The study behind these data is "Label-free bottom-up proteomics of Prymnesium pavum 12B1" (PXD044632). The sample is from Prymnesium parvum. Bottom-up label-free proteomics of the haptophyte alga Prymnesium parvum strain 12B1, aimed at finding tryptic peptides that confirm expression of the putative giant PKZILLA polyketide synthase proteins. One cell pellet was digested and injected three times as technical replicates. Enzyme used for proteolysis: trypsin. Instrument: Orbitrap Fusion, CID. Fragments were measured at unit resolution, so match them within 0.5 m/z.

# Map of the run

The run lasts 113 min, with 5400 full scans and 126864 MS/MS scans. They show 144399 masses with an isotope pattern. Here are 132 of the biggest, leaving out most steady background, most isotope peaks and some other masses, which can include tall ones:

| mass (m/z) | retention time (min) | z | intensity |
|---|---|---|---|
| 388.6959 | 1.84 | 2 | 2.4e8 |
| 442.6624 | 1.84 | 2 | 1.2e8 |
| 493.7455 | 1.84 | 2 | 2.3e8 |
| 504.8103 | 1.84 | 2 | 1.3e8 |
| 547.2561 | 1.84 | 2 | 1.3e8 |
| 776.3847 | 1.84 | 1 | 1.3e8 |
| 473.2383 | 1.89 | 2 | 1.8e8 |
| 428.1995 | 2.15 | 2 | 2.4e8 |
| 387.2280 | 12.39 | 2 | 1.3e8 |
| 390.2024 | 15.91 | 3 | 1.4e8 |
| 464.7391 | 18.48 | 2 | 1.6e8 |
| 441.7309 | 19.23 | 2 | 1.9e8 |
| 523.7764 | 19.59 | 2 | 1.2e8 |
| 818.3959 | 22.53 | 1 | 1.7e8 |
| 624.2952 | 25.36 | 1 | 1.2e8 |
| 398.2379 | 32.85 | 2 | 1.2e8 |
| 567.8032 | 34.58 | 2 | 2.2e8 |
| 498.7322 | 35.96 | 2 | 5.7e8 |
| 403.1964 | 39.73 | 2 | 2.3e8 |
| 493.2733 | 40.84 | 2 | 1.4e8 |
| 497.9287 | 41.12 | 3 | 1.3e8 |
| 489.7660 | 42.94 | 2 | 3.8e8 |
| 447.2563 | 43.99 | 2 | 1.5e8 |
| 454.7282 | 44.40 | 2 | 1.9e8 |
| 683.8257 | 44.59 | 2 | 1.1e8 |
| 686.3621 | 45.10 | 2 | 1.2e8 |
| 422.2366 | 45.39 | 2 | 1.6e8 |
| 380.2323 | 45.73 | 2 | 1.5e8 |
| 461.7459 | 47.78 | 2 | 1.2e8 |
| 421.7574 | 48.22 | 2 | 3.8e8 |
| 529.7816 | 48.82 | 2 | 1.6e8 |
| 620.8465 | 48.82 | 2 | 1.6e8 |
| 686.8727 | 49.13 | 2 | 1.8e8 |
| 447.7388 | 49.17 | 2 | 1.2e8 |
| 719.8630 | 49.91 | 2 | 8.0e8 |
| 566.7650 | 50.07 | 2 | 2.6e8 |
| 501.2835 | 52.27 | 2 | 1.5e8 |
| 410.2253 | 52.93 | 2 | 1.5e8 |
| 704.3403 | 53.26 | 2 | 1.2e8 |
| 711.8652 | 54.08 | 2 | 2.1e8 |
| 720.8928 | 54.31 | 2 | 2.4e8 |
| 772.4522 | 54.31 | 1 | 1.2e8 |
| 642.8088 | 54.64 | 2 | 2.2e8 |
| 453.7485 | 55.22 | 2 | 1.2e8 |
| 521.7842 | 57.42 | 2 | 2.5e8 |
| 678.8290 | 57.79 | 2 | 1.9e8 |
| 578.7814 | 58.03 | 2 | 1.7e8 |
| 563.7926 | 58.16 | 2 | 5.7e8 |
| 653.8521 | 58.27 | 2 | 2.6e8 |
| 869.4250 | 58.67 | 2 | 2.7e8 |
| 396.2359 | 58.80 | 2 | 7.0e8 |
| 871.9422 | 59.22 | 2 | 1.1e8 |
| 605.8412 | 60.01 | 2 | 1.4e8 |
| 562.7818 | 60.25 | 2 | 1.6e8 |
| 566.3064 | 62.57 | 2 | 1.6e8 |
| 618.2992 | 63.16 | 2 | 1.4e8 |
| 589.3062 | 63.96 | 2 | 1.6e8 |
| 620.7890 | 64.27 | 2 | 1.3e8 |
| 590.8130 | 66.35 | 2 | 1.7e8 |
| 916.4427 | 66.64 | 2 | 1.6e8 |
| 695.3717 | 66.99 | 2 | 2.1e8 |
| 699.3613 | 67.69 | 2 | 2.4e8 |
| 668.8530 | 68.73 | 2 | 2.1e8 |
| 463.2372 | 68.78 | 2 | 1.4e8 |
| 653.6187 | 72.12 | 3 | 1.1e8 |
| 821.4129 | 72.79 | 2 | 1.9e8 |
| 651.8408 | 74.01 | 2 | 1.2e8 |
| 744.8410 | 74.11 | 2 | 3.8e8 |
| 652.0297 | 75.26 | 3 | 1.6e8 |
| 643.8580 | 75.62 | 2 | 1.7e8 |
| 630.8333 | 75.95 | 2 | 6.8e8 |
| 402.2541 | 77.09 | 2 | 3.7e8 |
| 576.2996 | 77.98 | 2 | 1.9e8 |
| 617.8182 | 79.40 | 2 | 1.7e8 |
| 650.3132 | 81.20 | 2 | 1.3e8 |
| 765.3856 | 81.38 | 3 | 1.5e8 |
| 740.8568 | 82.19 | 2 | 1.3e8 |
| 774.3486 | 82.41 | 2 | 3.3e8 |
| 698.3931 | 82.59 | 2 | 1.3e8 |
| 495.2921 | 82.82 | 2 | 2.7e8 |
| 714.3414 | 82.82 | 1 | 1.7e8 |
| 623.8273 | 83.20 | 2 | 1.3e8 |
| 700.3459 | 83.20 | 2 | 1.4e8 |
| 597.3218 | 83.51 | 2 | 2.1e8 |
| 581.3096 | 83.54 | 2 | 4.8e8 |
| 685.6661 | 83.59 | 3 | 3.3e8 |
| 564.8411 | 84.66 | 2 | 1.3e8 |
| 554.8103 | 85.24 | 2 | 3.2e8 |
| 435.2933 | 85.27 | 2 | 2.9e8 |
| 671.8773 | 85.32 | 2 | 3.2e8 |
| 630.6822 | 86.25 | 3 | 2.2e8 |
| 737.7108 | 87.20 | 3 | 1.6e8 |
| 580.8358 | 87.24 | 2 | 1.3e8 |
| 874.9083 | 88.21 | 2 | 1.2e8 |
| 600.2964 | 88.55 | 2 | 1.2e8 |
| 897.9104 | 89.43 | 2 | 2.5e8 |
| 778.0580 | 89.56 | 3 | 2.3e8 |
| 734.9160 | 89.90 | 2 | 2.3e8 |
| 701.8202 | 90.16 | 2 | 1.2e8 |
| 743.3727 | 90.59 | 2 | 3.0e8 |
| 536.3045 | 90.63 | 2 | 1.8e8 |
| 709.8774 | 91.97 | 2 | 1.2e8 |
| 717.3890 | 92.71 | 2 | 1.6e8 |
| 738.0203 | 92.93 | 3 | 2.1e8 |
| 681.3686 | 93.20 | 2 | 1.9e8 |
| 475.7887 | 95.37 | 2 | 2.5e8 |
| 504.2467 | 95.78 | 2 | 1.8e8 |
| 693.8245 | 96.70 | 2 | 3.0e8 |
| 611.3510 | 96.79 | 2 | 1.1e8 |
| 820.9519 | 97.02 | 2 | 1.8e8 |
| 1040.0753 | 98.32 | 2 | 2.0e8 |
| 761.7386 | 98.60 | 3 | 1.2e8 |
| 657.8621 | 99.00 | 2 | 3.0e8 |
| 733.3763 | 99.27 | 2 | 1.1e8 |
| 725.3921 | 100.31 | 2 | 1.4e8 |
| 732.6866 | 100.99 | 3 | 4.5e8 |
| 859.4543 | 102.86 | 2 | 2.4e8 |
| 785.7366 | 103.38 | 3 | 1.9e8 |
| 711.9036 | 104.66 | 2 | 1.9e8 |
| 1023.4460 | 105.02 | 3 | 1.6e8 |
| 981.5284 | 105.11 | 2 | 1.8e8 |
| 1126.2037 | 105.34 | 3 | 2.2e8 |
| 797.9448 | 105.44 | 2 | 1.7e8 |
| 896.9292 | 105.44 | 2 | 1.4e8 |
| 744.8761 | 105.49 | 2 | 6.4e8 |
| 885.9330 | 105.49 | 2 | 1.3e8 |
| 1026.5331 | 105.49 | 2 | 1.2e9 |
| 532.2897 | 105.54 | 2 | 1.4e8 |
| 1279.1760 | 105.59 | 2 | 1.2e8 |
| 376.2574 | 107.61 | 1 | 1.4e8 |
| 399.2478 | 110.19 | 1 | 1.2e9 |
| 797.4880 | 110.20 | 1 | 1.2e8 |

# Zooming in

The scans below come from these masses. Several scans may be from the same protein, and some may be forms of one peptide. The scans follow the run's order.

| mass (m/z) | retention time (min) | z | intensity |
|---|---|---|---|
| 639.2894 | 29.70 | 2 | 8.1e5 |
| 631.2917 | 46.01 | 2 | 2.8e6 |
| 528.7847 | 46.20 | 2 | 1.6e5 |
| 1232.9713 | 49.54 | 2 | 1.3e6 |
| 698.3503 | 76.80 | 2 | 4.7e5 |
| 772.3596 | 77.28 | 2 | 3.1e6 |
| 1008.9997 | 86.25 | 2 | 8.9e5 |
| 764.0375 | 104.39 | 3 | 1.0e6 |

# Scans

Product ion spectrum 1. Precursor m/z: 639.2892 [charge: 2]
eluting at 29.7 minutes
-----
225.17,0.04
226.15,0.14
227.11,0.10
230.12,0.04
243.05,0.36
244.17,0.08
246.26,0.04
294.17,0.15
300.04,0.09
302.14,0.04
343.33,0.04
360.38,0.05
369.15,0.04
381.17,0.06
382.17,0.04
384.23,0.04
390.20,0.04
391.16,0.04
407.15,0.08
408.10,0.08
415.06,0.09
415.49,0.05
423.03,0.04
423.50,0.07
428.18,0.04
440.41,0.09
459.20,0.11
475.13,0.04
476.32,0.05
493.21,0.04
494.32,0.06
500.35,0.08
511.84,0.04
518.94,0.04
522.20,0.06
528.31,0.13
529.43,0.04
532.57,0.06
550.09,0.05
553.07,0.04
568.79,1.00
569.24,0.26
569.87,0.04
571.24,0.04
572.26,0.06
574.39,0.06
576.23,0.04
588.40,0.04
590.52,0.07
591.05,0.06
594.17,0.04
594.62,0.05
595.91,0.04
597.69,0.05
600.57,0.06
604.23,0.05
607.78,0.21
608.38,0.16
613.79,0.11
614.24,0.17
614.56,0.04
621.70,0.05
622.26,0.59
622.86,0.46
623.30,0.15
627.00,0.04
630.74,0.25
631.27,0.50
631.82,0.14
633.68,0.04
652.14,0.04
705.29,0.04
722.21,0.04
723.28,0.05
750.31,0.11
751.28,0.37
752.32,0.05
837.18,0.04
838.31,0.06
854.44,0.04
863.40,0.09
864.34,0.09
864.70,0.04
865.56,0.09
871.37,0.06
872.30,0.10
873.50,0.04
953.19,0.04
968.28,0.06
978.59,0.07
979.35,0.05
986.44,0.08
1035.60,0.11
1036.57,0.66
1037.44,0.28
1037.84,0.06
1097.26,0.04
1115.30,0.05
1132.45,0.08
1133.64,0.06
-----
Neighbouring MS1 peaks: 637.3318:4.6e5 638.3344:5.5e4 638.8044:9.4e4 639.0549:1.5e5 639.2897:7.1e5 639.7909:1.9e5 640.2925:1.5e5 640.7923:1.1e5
ID: NQGDINNDIM[Oxidation]K - 90%
Peaks accounted for:
b2-H2O: 225.17
b2-NH3: 226.15
b2: 243.05
y2: 294.17
b3: 300.04
y3-NH3: 390.20
y3: 407.15
b4: 415.06
y4: 522.20
b5: 528.31
b5+i: 529.43
a6: 614.24
parent-NH3²⁺: 631.27
y6: 750.31
y7: 863.40
b8: 871.37
y8: 978.59
y9: 1035.60

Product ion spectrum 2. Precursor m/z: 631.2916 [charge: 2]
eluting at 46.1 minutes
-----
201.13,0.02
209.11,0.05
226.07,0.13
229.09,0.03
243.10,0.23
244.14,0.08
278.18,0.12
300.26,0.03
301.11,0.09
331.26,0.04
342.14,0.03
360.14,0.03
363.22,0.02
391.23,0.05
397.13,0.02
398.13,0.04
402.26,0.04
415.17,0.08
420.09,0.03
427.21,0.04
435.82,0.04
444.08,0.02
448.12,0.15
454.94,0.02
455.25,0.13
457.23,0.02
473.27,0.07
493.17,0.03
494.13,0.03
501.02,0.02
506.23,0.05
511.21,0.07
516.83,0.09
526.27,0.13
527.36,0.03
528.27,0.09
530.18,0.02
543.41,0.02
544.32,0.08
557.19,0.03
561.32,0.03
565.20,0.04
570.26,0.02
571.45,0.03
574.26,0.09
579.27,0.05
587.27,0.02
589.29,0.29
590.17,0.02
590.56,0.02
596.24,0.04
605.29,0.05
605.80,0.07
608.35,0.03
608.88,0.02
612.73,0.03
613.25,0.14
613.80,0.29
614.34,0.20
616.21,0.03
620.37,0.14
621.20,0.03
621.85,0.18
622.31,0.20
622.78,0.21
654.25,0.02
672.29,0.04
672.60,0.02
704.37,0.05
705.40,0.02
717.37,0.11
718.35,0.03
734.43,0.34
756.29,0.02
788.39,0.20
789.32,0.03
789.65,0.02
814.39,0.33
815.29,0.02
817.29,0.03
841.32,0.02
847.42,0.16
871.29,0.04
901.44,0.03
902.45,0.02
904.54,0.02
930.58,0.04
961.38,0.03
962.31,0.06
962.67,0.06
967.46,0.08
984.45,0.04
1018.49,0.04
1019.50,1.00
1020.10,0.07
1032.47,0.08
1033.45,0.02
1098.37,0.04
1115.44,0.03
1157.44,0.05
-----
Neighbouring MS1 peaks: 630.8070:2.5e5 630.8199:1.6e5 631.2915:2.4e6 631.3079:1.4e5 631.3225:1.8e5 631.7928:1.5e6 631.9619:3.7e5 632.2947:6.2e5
Relative to scan 1, this peptide measures about 16.00 Da lighter. Shared peaks include scan 1's b2, b3, b4, b5 and b8. Moved by the same mass: scan 1's y2 to 278.18, y3 to 391.23, y4 to 506.23, y6 to 734.43, y7 to 847.42.
ID: NQGDINNDIMK - 99%
Peaks accounted for:
b2-NH3: 226.07
b2: 243.10
y2: 278.18
b3: 300.26
y3: 391.23
b4-H2O: 397.13
b4-NH3: 398.13
b4: 415.17
y4: 506.23
b5-NH3: 511.21
b5: 528.27
y10²⁺: 574.26
a6: 614.34
y5: 620.37
y5+i: 621.20
parent-H2O²⁺: 622.31
y6-NH3: 717.37
y6-NH3+i: 718.35
y6: 734.43
b7: 756.29
y7: 847.42
b8: 871.29
b9-NH3: 967.46
b9: 984.45
y9: 1019.50
b10: 1115.44

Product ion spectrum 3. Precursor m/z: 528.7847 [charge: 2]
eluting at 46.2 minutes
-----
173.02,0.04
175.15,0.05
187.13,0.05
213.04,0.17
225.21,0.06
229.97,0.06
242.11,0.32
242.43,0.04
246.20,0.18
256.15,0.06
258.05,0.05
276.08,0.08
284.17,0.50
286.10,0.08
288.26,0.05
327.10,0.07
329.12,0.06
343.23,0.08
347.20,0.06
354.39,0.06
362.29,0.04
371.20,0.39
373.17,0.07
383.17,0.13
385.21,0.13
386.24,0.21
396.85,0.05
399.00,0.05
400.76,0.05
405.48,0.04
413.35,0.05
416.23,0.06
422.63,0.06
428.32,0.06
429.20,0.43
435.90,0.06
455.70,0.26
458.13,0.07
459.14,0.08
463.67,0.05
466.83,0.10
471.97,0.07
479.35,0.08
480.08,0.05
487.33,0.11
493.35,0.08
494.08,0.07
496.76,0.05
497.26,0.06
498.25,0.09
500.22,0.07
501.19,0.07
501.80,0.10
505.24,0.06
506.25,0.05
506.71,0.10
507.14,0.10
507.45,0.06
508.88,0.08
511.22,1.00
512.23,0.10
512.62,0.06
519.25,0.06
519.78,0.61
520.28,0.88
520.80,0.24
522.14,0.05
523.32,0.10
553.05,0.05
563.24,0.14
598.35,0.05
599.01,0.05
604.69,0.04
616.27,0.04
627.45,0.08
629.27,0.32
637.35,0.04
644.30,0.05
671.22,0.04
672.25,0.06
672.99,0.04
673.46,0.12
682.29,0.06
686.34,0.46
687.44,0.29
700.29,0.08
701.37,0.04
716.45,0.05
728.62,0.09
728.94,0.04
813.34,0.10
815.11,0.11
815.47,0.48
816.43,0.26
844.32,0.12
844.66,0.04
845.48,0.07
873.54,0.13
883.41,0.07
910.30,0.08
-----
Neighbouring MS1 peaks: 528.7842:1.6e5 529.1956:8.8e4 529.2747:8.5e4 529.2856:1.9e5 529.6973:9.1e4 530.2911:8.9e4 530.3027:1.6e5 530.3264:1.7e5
ID: DAPSTSLPLR - 75%; alternatively LQEPVDVTR - 5%; alternatively none of these - 20%
The evidence is split between these peptides.
Peaks accounted for (first sequence):
y1: 175.15
b2: 187.13
a3: 256.15
b3: 284.17
y2: 288.26
a4: 343.23
b4: 371.20
y3: 385.21
y4: 498.25
parent-H2O²⁺: 519.78
b7: 672.25
y6: 686.34

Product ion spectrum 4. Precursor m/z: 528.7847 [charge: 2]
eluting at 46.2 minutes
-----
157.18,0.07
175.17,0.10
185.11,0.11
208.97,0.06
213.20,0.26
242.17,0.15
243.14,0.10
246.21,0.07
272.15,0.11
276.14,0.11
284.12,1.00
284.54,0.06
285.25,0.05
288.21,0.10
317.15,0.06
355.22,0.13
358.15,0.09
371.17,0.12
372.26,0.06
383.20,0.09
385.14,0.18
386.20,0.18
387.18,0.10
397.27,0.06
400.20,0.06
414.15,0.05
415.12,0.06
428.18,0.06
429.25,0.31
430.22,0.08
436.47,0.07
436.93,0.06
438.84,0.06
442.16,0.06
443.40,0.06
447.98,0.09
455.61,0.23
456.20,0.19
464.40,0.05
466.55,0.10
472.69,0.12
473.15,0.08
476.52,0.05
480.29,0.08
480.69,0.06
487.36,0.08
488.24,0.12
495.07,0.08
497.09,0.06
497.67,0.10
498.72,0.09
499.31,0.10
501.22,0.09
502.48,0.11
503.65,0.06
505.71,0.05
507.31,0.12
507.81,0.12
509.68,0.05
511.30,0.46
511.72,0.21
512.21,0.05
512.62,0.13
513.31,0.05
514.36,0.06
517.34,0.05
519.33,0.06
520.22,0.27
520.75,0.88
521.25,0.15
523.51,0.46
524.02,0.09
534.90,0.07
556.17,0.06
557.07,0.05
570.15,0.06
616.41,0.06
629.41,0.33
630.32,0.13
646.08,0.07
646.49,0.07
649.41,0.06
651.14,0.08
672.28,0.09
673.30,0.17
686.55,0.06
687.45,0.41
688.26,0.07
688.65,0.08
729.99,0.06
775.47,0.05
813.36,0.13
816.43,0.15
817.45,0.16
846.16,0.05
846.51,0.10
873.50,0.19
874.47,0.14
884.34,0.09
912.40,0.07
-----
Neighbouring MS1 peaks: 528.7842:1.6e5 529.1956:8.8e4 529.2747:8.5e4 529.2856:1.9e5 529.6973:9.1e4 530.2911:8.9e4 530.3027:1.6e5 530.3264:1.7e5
ID: DAPSTSLPLR - 90%
Peaks accounted for:
y1-H2O: 157.18
y1: 175.17
b3: 284.12
y2: 288.21
b4: 371.17
y3: 385.14
y4-H2O: 480.29
parent-NH3²⁺: 520.75
b7: 672.28
y6: 686.55

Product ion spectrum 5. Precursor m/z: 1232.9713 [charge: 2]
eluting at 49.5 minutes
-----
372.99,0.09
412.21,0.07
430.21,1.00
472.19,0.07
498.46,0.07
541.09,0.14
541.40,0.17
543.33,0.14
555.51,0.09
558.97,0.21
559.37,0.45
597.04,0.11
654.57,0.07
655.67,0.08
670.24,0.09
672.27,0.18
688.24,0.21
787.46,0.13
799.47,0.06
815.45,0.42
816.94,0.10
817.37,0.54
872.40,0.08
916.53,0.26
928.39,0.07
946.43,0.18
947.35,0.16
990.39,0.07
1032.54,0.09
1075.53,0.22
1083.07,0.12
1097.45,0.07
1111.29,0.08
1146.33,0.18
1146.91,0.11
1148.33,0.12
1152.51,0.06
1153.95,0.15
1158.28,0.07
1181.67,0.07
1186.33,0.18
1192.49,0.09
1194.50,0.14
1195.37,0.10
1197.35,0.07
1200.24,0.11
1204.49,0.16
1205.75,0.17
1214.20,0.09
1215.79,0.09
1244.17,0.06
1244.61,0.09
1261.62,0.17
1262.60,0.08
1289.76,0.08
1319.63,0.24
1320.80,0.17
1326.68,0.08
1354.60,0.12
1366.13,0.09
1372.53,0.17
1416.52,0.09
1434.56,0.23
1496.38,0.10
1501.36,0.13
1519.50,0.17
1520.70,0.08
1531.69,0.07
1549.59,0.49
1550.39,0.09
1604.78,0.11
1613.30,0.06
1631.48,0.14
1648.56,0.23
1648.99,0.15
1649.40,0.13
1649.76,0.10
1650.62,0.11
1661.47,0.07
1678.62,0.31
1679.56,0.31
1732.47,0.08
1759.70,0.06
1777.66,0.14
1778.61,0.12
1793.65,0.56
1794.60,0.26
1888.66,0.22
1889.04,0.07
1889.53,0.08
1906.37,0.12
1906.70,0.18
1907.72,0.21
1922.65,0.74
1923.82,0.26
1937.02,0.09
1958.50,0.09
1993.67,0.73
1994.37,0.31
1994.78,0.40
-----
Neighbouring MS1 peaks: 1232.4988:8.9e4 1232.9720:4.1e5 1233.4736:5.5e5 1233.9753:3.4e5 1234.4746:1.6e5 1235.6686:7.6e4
ID: TAAEVAEDEDDDEEEEEEPEGK - 99%
Peaks accounted for:
b4: 372.99
y4-H2O: 412.21
y4: 430.21
b5: 472.19
b6: 543.33
y5: 559.37
y6-H2O: 670.24
b7: 672.27
y6: 688.24
b8: 787.46
y7-H2O: 799.47
y7: 817.37
b9: 916.53
y8-H2O: 928.39
y8: 946.43
y9: 1075.53
b11: 1146.33
y20²⁺: 1146.91
y10: 1204.49
b12: 1261.62
b12+i: 1262.60
y11: 1319.63
y11+i: 1320.80
b13-H2O: 1372.53
y12-H2O: 1416.52
y12: 1434.56
b14: 1519.50
b14+i: 1520.70
y13-H2O: 1531.69
y13: 1549.59
y13+i: 1550.39
b15: 1648.56
y14-NH3: 1661.47
y14: 1678.62
y14+i: 1679.56
b16-H2O: 1759.70
b16: 1777.66
b16+i: 1778.61
y15: 1793.65
y15+i: 1794.60
b17-H2O: 1888.66
b17: 1906.70
b17+i: 1907.72
y16: 1922.65
y16+i: 1923.82
y17: 1993.67

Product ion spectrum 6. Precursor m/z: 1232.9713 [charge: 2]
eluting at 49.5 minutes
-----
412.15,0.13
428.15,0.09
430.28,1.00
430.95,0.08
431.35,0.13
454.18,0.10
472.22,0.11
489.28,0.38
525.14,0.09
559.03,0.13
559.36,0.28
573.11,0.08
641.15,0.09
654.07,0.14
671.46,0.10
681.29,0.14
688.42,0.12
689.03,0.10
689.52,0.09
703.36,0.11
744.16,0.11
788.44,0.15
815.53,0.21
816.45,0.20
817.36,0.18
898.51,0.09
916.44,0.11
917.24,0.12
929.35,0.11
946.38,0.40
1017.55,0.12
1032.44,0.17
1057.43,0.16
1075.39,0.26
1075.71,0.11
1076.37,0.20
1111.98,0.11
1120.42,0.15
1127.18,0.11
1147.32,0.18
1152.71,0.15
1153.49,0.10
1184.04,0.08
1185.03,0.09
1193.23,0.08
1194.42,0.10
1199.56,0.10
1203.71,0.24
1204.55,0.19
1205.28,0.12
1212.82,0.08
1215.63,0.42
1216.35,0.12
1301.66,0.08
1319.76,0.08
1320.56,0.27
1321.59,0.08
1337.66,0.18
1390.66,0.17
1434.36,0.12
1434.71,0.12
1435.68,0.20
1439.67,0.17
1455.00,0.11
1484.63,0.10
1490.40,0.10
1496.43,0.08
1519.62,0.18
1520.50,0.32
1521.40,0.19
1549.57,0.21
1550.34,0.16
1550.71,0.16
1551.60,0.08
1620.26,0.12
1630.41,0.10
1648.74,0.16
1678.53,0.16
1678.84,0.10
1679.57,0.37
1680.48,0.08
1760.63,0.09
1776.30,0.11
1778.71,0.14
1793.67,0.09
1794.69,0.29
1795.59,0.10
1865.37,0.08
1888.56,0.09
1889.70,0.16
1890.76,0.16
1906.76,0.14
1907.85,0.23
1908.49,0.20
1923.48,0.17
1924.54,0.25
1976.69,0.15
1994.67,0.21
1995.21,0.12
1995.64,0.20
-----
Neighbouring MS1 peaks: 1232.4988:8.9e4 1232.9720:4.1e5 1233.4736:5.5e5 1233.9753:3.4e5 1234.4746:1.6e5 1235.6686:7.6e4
The same precursor as scan 5 and at about the same time. The peaks in common include that scan's y7, y8, y9, y10, y12, y13, y14 and y15.
ID: TAAEVAEDEDDDEEEEEEPEGK - 99%
Peaks accounted for:
y4: 430.28
b5-H2O: 454.18
b5: 472.22
y5: 559.36
y6: 688.42
y7: 817.36
b9-H2O: 898.51
b9: 916.44
y8: 946.38
y9-H2O: 1057.43
y9: 1075.39
y10: 1204.55
b13: 1390.66
y12: 1434.71
b14: 1519.62
y13: 1549.57
b15: 1648.74
y14: 1678.53
y15: 1793.67
b17: 1906.76
y17-NH3: 1976.69

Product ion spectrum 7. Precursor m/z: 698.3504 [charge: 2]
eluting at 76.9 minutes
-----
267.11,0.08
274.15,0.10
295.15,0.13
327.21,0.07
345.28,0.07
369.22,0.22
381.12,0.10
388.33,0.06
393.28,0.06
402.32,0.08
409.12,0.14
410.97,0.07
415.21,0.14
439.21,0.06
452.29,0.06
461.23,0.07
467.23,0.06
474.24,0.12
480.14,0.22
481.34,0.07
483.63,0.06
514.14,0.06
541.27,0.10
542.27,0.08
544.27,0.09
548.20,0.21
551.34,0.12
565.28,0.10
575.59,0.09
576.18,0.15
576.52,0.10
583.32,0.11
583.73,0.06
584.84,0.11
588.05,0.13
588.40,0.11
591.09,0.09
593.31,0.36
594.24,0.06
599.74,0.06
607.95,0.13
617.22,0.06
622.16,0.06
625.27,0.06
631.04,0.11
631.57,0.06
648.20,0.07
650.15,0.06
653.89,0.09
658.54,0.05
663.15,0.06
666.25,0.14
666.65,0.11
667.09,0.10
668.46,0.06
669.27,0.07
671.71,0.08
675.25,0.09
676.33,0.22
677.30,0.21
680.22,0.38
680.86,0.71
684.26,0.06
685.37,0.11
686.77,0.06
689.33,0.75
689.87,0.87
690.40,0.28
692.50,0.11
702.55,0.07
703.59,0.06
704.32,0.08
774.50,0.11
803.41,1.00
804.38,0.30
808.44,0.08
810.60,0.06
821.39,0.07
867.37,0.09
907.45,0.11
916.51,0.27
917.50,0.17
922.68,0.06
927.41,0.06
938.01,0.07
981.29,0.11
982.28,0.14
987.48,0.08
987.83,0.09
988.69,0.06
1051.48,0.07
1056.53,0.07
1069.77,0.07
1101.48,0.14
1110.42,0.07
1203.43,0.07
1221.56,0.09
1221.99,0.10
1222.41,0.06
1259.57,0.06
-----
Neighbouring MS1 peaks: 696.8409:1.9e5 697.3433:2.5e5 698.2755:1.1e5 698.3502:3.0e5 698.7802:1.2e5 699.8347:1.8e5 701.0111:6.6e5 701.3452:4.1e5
ID: FFNALTNNEAVR - 99%
Peaks accounted for:
a2: 267.11
y2: 274.15
b2: 295.15
y3-H2O: 327.21
y3: 345.28
a3: 381.12
y7²⁺: 402.32
b3: 409.12
a4: 452.29
y4: 474.24
b4: 480.14
b4+i: 481.34
y10²⁺: 551.34
a5: 565.28
b5-NH3: 576.18
y5: 588.40
b5: 593.31
b5+i: 594.24
b6-H2O: 676.33
y6-H2O: 684.26
parent-H2O²⁺: 689.33
y7: 803.41
y7+i: 804.38
b7: 808.44
y8: 916.51
y8+i: 917.50
y9: 987.48
b9: 1051.48
y10: 1101.48
b11: 1221.56

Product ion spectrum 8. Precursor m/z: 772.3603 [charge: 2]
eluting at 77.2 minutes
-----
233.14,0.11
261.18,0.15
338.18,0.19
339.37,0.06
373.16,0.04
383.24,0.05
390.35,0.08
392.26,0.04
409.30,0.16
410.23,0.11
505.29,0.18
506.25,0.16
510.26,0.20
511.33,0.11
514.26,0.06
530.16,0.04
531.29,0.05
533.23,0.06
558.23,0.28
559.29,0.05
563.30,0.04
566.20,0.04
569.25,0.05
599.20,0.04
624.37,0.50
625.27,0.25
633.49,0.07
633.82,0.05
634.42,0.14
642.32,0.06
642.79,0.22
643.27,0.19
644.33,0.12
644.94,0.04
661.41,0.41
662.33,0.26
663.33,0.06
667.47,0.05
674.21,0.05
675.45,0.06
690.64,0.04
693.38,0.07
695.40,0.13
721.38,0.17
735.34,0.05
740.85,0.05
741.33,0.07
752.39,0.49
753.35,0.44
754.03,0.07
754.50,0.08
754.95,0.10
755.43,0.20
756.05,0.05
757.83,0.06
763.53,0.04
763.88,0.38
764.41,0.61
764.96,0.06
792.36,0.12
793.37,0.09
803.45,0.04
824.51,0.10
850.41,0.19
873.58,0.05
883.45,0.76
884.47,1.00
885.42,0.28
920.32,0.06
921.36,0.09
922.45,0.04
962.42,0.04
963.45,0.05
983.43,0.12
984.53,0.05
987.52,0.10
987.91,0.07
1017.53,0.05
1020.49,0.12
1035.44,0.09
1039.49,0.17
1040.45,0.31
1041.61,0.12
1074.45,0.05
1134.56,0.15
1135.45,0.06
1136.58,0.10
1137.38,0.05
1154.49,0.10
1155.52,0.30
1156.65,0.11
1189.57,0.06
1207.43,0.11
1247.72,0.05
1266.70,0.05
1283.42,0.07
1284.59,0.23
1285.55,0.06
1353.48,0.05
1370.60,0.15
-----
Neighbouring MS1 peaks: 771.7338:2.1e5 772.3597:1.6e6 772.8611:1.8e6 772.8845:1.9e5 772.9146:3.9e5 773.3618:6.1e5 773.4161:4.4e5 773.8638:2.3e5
ID: FLEDGVMQNTAYR - 99%
Peaks accounted for:
a2: 233.14
b2: 261.18
y2: 338.18
b3: 390.35
y3-NH3: 392.26
y3: 409.30
b4: 505.29
y4: 510.26
y5: 624.37
y5+i: 625.27
y11²⁺: 642.32
b6-H2O: 643.27
b6: 661.41
y6-NH3: 735.34
y6: 752.39
parent-H2O²⁺: 763.53
b7: 792.36
y7: 883.45
b8: 920.32
b9-NH3: 1017.53
y9: 1039.49
y10-H2O: 1136.58
y10-H2O+i: 1137.38
y10: 1154.49
b11-NH3: 1189.57

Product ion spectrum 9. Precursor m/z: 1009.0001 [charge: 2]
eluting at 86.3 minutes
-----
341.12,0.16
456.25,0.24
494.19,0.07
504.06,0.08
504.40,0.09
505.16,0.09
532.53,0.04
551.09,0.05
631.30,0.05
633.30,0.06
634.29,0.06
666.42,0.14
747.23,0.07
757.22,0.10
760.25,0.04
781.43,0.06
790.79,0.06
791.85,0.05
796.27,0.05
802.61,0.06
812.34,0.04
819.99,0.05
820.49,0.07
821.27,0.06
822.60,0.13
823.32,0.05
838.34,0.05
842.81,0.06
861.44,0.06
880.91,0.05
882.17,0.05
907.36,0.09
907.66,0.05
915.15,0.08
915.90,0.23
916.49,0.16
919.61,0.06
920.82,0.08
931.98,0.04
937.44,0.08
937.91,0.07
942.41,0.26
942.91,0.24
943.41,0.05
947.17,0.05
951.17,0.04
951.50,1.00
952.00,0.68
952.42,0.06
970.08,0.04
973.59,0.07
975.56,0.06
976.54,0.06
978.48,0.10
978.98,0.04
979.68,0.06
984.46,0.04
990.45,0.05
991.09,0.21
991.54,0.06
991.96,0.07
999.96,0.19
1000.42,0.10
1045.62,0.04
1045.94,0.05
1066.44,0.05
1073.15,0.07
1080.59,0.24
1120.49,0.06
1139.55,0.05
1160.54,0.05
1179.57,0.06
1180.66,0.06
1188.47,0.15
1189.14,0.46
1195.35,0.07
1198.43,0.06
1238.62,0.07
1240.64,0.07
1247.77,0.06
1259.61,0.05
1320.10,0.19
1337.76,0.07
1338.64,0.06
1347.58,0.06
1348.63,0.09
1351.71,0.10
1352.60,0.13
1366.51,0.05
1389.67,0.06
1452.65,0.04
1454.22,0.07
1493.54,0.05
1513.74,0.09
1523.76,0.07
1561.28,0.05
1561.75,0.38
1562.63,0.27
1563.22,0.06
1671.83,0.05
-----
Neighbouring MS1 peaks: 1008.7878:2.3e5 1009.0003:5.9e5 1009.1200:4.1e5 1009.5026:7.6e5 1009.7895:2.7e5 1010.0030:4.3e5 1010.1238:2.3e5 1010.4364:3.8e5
ID: FAQFADGTVEERPIPTAAP - 99%
Peaks accounted for:
y4-H2O: 341.12
y5: 456.25
b4: 494.19
y7: 666.42
b8-H2O: 820.49
y8: 822.60
b8: 838.34
b17²⁺: 915.90
b9: 937.44
y9: 951.50
parent-H2O²⁺: 999.96
b10: 1066.44
y10: 1080.59
y11: 1179.57
y13: 1337.76
y13+i: 1338.64
b12: 1351.71
y15: 1523.76
b14: 1561.75
b14+i: 1562.63

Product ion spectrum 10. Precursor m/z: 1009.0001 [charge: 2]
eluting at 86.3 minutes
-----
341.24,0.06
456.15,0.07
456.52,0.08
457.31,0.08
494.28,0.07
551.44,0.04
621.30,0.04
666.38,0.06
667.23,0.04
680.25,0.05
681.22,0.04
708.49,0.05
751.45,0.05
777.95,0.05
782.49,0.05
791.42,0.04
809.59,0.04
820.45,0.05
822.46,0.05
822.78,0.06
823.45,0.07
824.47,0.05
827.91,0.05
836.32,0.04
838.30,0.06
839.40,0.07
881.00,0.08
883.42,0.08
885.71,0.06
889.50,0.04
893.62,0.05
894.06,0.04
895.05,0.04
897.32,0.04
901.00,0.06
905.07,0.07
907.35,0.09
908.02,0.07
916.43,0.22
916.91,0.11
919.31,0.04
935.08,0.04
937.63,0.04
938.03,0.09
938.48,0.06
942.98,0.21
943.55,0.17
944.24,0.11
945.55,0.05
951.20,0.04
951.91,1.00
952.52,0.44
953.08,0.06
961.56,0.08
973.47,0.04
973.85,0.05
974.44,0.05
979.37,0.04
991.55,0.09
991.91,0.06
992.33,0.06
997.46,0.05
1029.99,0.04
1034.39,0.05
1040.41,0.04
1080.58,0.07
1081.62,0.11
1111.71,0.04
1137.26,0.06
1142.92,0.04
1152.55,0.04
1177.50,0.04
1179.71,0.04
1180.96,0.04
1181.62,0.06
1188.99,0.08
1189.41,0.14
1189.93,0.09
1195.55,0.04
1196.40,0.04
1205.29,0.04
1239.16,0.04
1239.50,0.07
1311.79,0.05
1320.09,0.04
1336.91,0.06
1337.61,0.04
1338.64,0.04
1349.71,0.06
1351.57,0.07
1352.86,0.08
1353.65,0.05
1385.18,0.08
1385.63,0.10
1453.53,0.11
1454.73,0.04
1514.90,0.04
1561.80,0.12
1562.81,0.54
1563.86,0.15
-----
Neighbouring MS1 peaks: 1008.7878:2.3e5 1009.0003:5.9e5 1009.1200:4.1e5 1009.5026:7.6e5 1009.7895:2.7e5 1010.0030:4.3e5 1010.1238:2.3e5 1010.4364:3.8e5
Same precursor as scan 9 and at about the same time. Shared peaks include scan 9's b9, b14, y5, y8 and y9.
ID: FAQFADGTVEERPIPTAAP - 99%
Peaks accounted for:
y5: 456.52
y8: 822.78
b17-H2O²⁺: 907.35
b17²⁺: 916.43
b9: 937.63
y9: 951.91
b14: 1561.80

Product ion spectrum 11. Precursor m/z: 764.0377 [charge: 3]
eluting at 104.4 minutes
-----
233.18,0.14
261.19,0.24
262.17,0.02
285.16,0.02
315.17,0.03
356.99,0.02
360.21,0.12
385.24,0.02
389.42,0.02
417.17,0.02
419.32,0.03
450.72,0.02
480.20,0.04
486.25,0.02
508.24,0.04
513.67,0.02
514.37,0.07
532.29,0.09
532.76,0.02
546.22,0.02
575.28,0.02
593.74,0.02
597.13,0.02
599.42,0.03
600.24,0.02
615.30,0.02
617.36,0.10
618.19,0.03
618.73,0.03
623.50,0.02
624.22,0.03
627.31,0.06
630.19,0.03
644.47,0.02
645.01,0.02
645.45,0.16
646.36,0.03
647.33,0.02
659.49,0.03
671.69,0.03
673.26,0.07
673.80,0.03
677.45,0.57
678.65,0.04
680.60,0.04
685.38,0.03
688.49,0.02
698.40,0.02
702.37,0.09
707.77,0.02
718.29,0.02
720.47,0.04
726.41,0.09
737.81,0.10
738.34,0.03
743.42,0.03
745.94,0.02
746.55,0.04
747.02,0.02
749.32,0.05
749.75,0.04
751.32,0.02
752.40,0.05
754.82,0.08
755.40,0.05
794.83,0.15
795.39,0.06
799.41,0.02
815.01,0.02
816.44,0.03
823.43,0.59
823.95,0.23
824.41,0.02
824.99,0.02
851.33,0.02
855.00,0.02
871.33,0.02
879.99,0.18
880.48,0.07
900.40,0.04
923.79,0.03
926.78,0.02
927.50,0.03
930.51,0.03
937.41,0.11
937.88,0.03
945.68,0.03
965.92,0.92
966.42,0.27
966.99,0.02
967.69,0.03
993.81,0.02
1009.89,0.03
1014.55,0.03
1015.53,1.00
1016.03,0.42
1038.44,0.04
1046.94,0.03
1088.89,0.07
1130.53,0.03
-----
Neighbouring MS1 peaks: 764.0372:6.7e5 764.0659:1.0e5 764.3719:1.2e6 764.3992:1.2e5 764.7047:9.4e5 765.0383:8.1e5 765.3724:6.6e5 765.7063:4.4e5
ID: IFVGDLGNETNDDVLAHAFSR - 99%
Peaks accounted for:
a2: 233.18
b2: 261.19
b3: 360.21
b4: 417.17
y4: 480.20
b5: 532.29
y5: 617.36
y5+i: 618.19
b6: 645.45
b6+i: 646.36
y19³⁺: 677.45
b7: 702.37
y20³⁺: 726.41
y13²⁺: 737.81
y14²⁺: 794.83
b8-NH3: 799.41
b8: 816.44
y15²⁺: 823.43
y16²⁺: 879.99
b9-H2O: 927.50
y17²⁺: 937.41
y18²⁺: 965.92
y9: 1015.53
y10: 1130.53

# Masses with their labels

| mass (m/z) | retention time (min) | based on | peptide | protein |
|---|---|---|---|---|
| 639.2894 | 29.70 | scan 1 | NQGDINNDIM[Oxidation]K | J domain-containing protein (A0AB34JP33) |
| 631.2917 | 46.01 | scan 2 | NQGDINNDIMK | J domain-containing protein (A0AB34JP33) |
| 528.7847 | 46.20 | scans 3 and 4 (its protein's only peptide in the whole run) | DAPSTSLPLR | Uncharacterized protein (A0AB34JIL6) (rests on one peptide) |
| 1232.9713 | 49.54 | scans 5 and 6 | TAAEVAEDEDDDEEEEEEPEGK | J domain-containing protein (A0AB34JP33) |
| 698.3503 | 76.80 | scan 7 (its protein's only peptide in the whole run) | FFNALTNNEAVR | ATP-dependent transporter ycf16 (A0AB34IKD3) (rests on one peptide) |
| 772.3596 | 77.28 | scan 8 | FLEDGVMQNTAYR | J domain-containing protein (A0AB34JP33) |
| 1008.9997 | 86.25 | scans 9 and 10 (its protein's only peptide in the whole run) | FAQFADGTVEERPIPTAAP | Pirin (A0AB34JIC3) (rests on one peptide) |
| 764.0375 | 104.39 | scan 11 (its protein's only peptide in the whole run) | IFVGDLGNETNDDVLAHAFSR | RRM domain-containing protein (A0AB34JJ66) (rests on one peptide) |

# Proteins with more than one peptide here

- Scans 1, 2, 5, 6 and 8: 3 peptides of J domain-containing protein (AB1Y20_017346, A0AB34JP33). These scans cover residues 220-232, 284-294 and 629-650 of its 777 residues.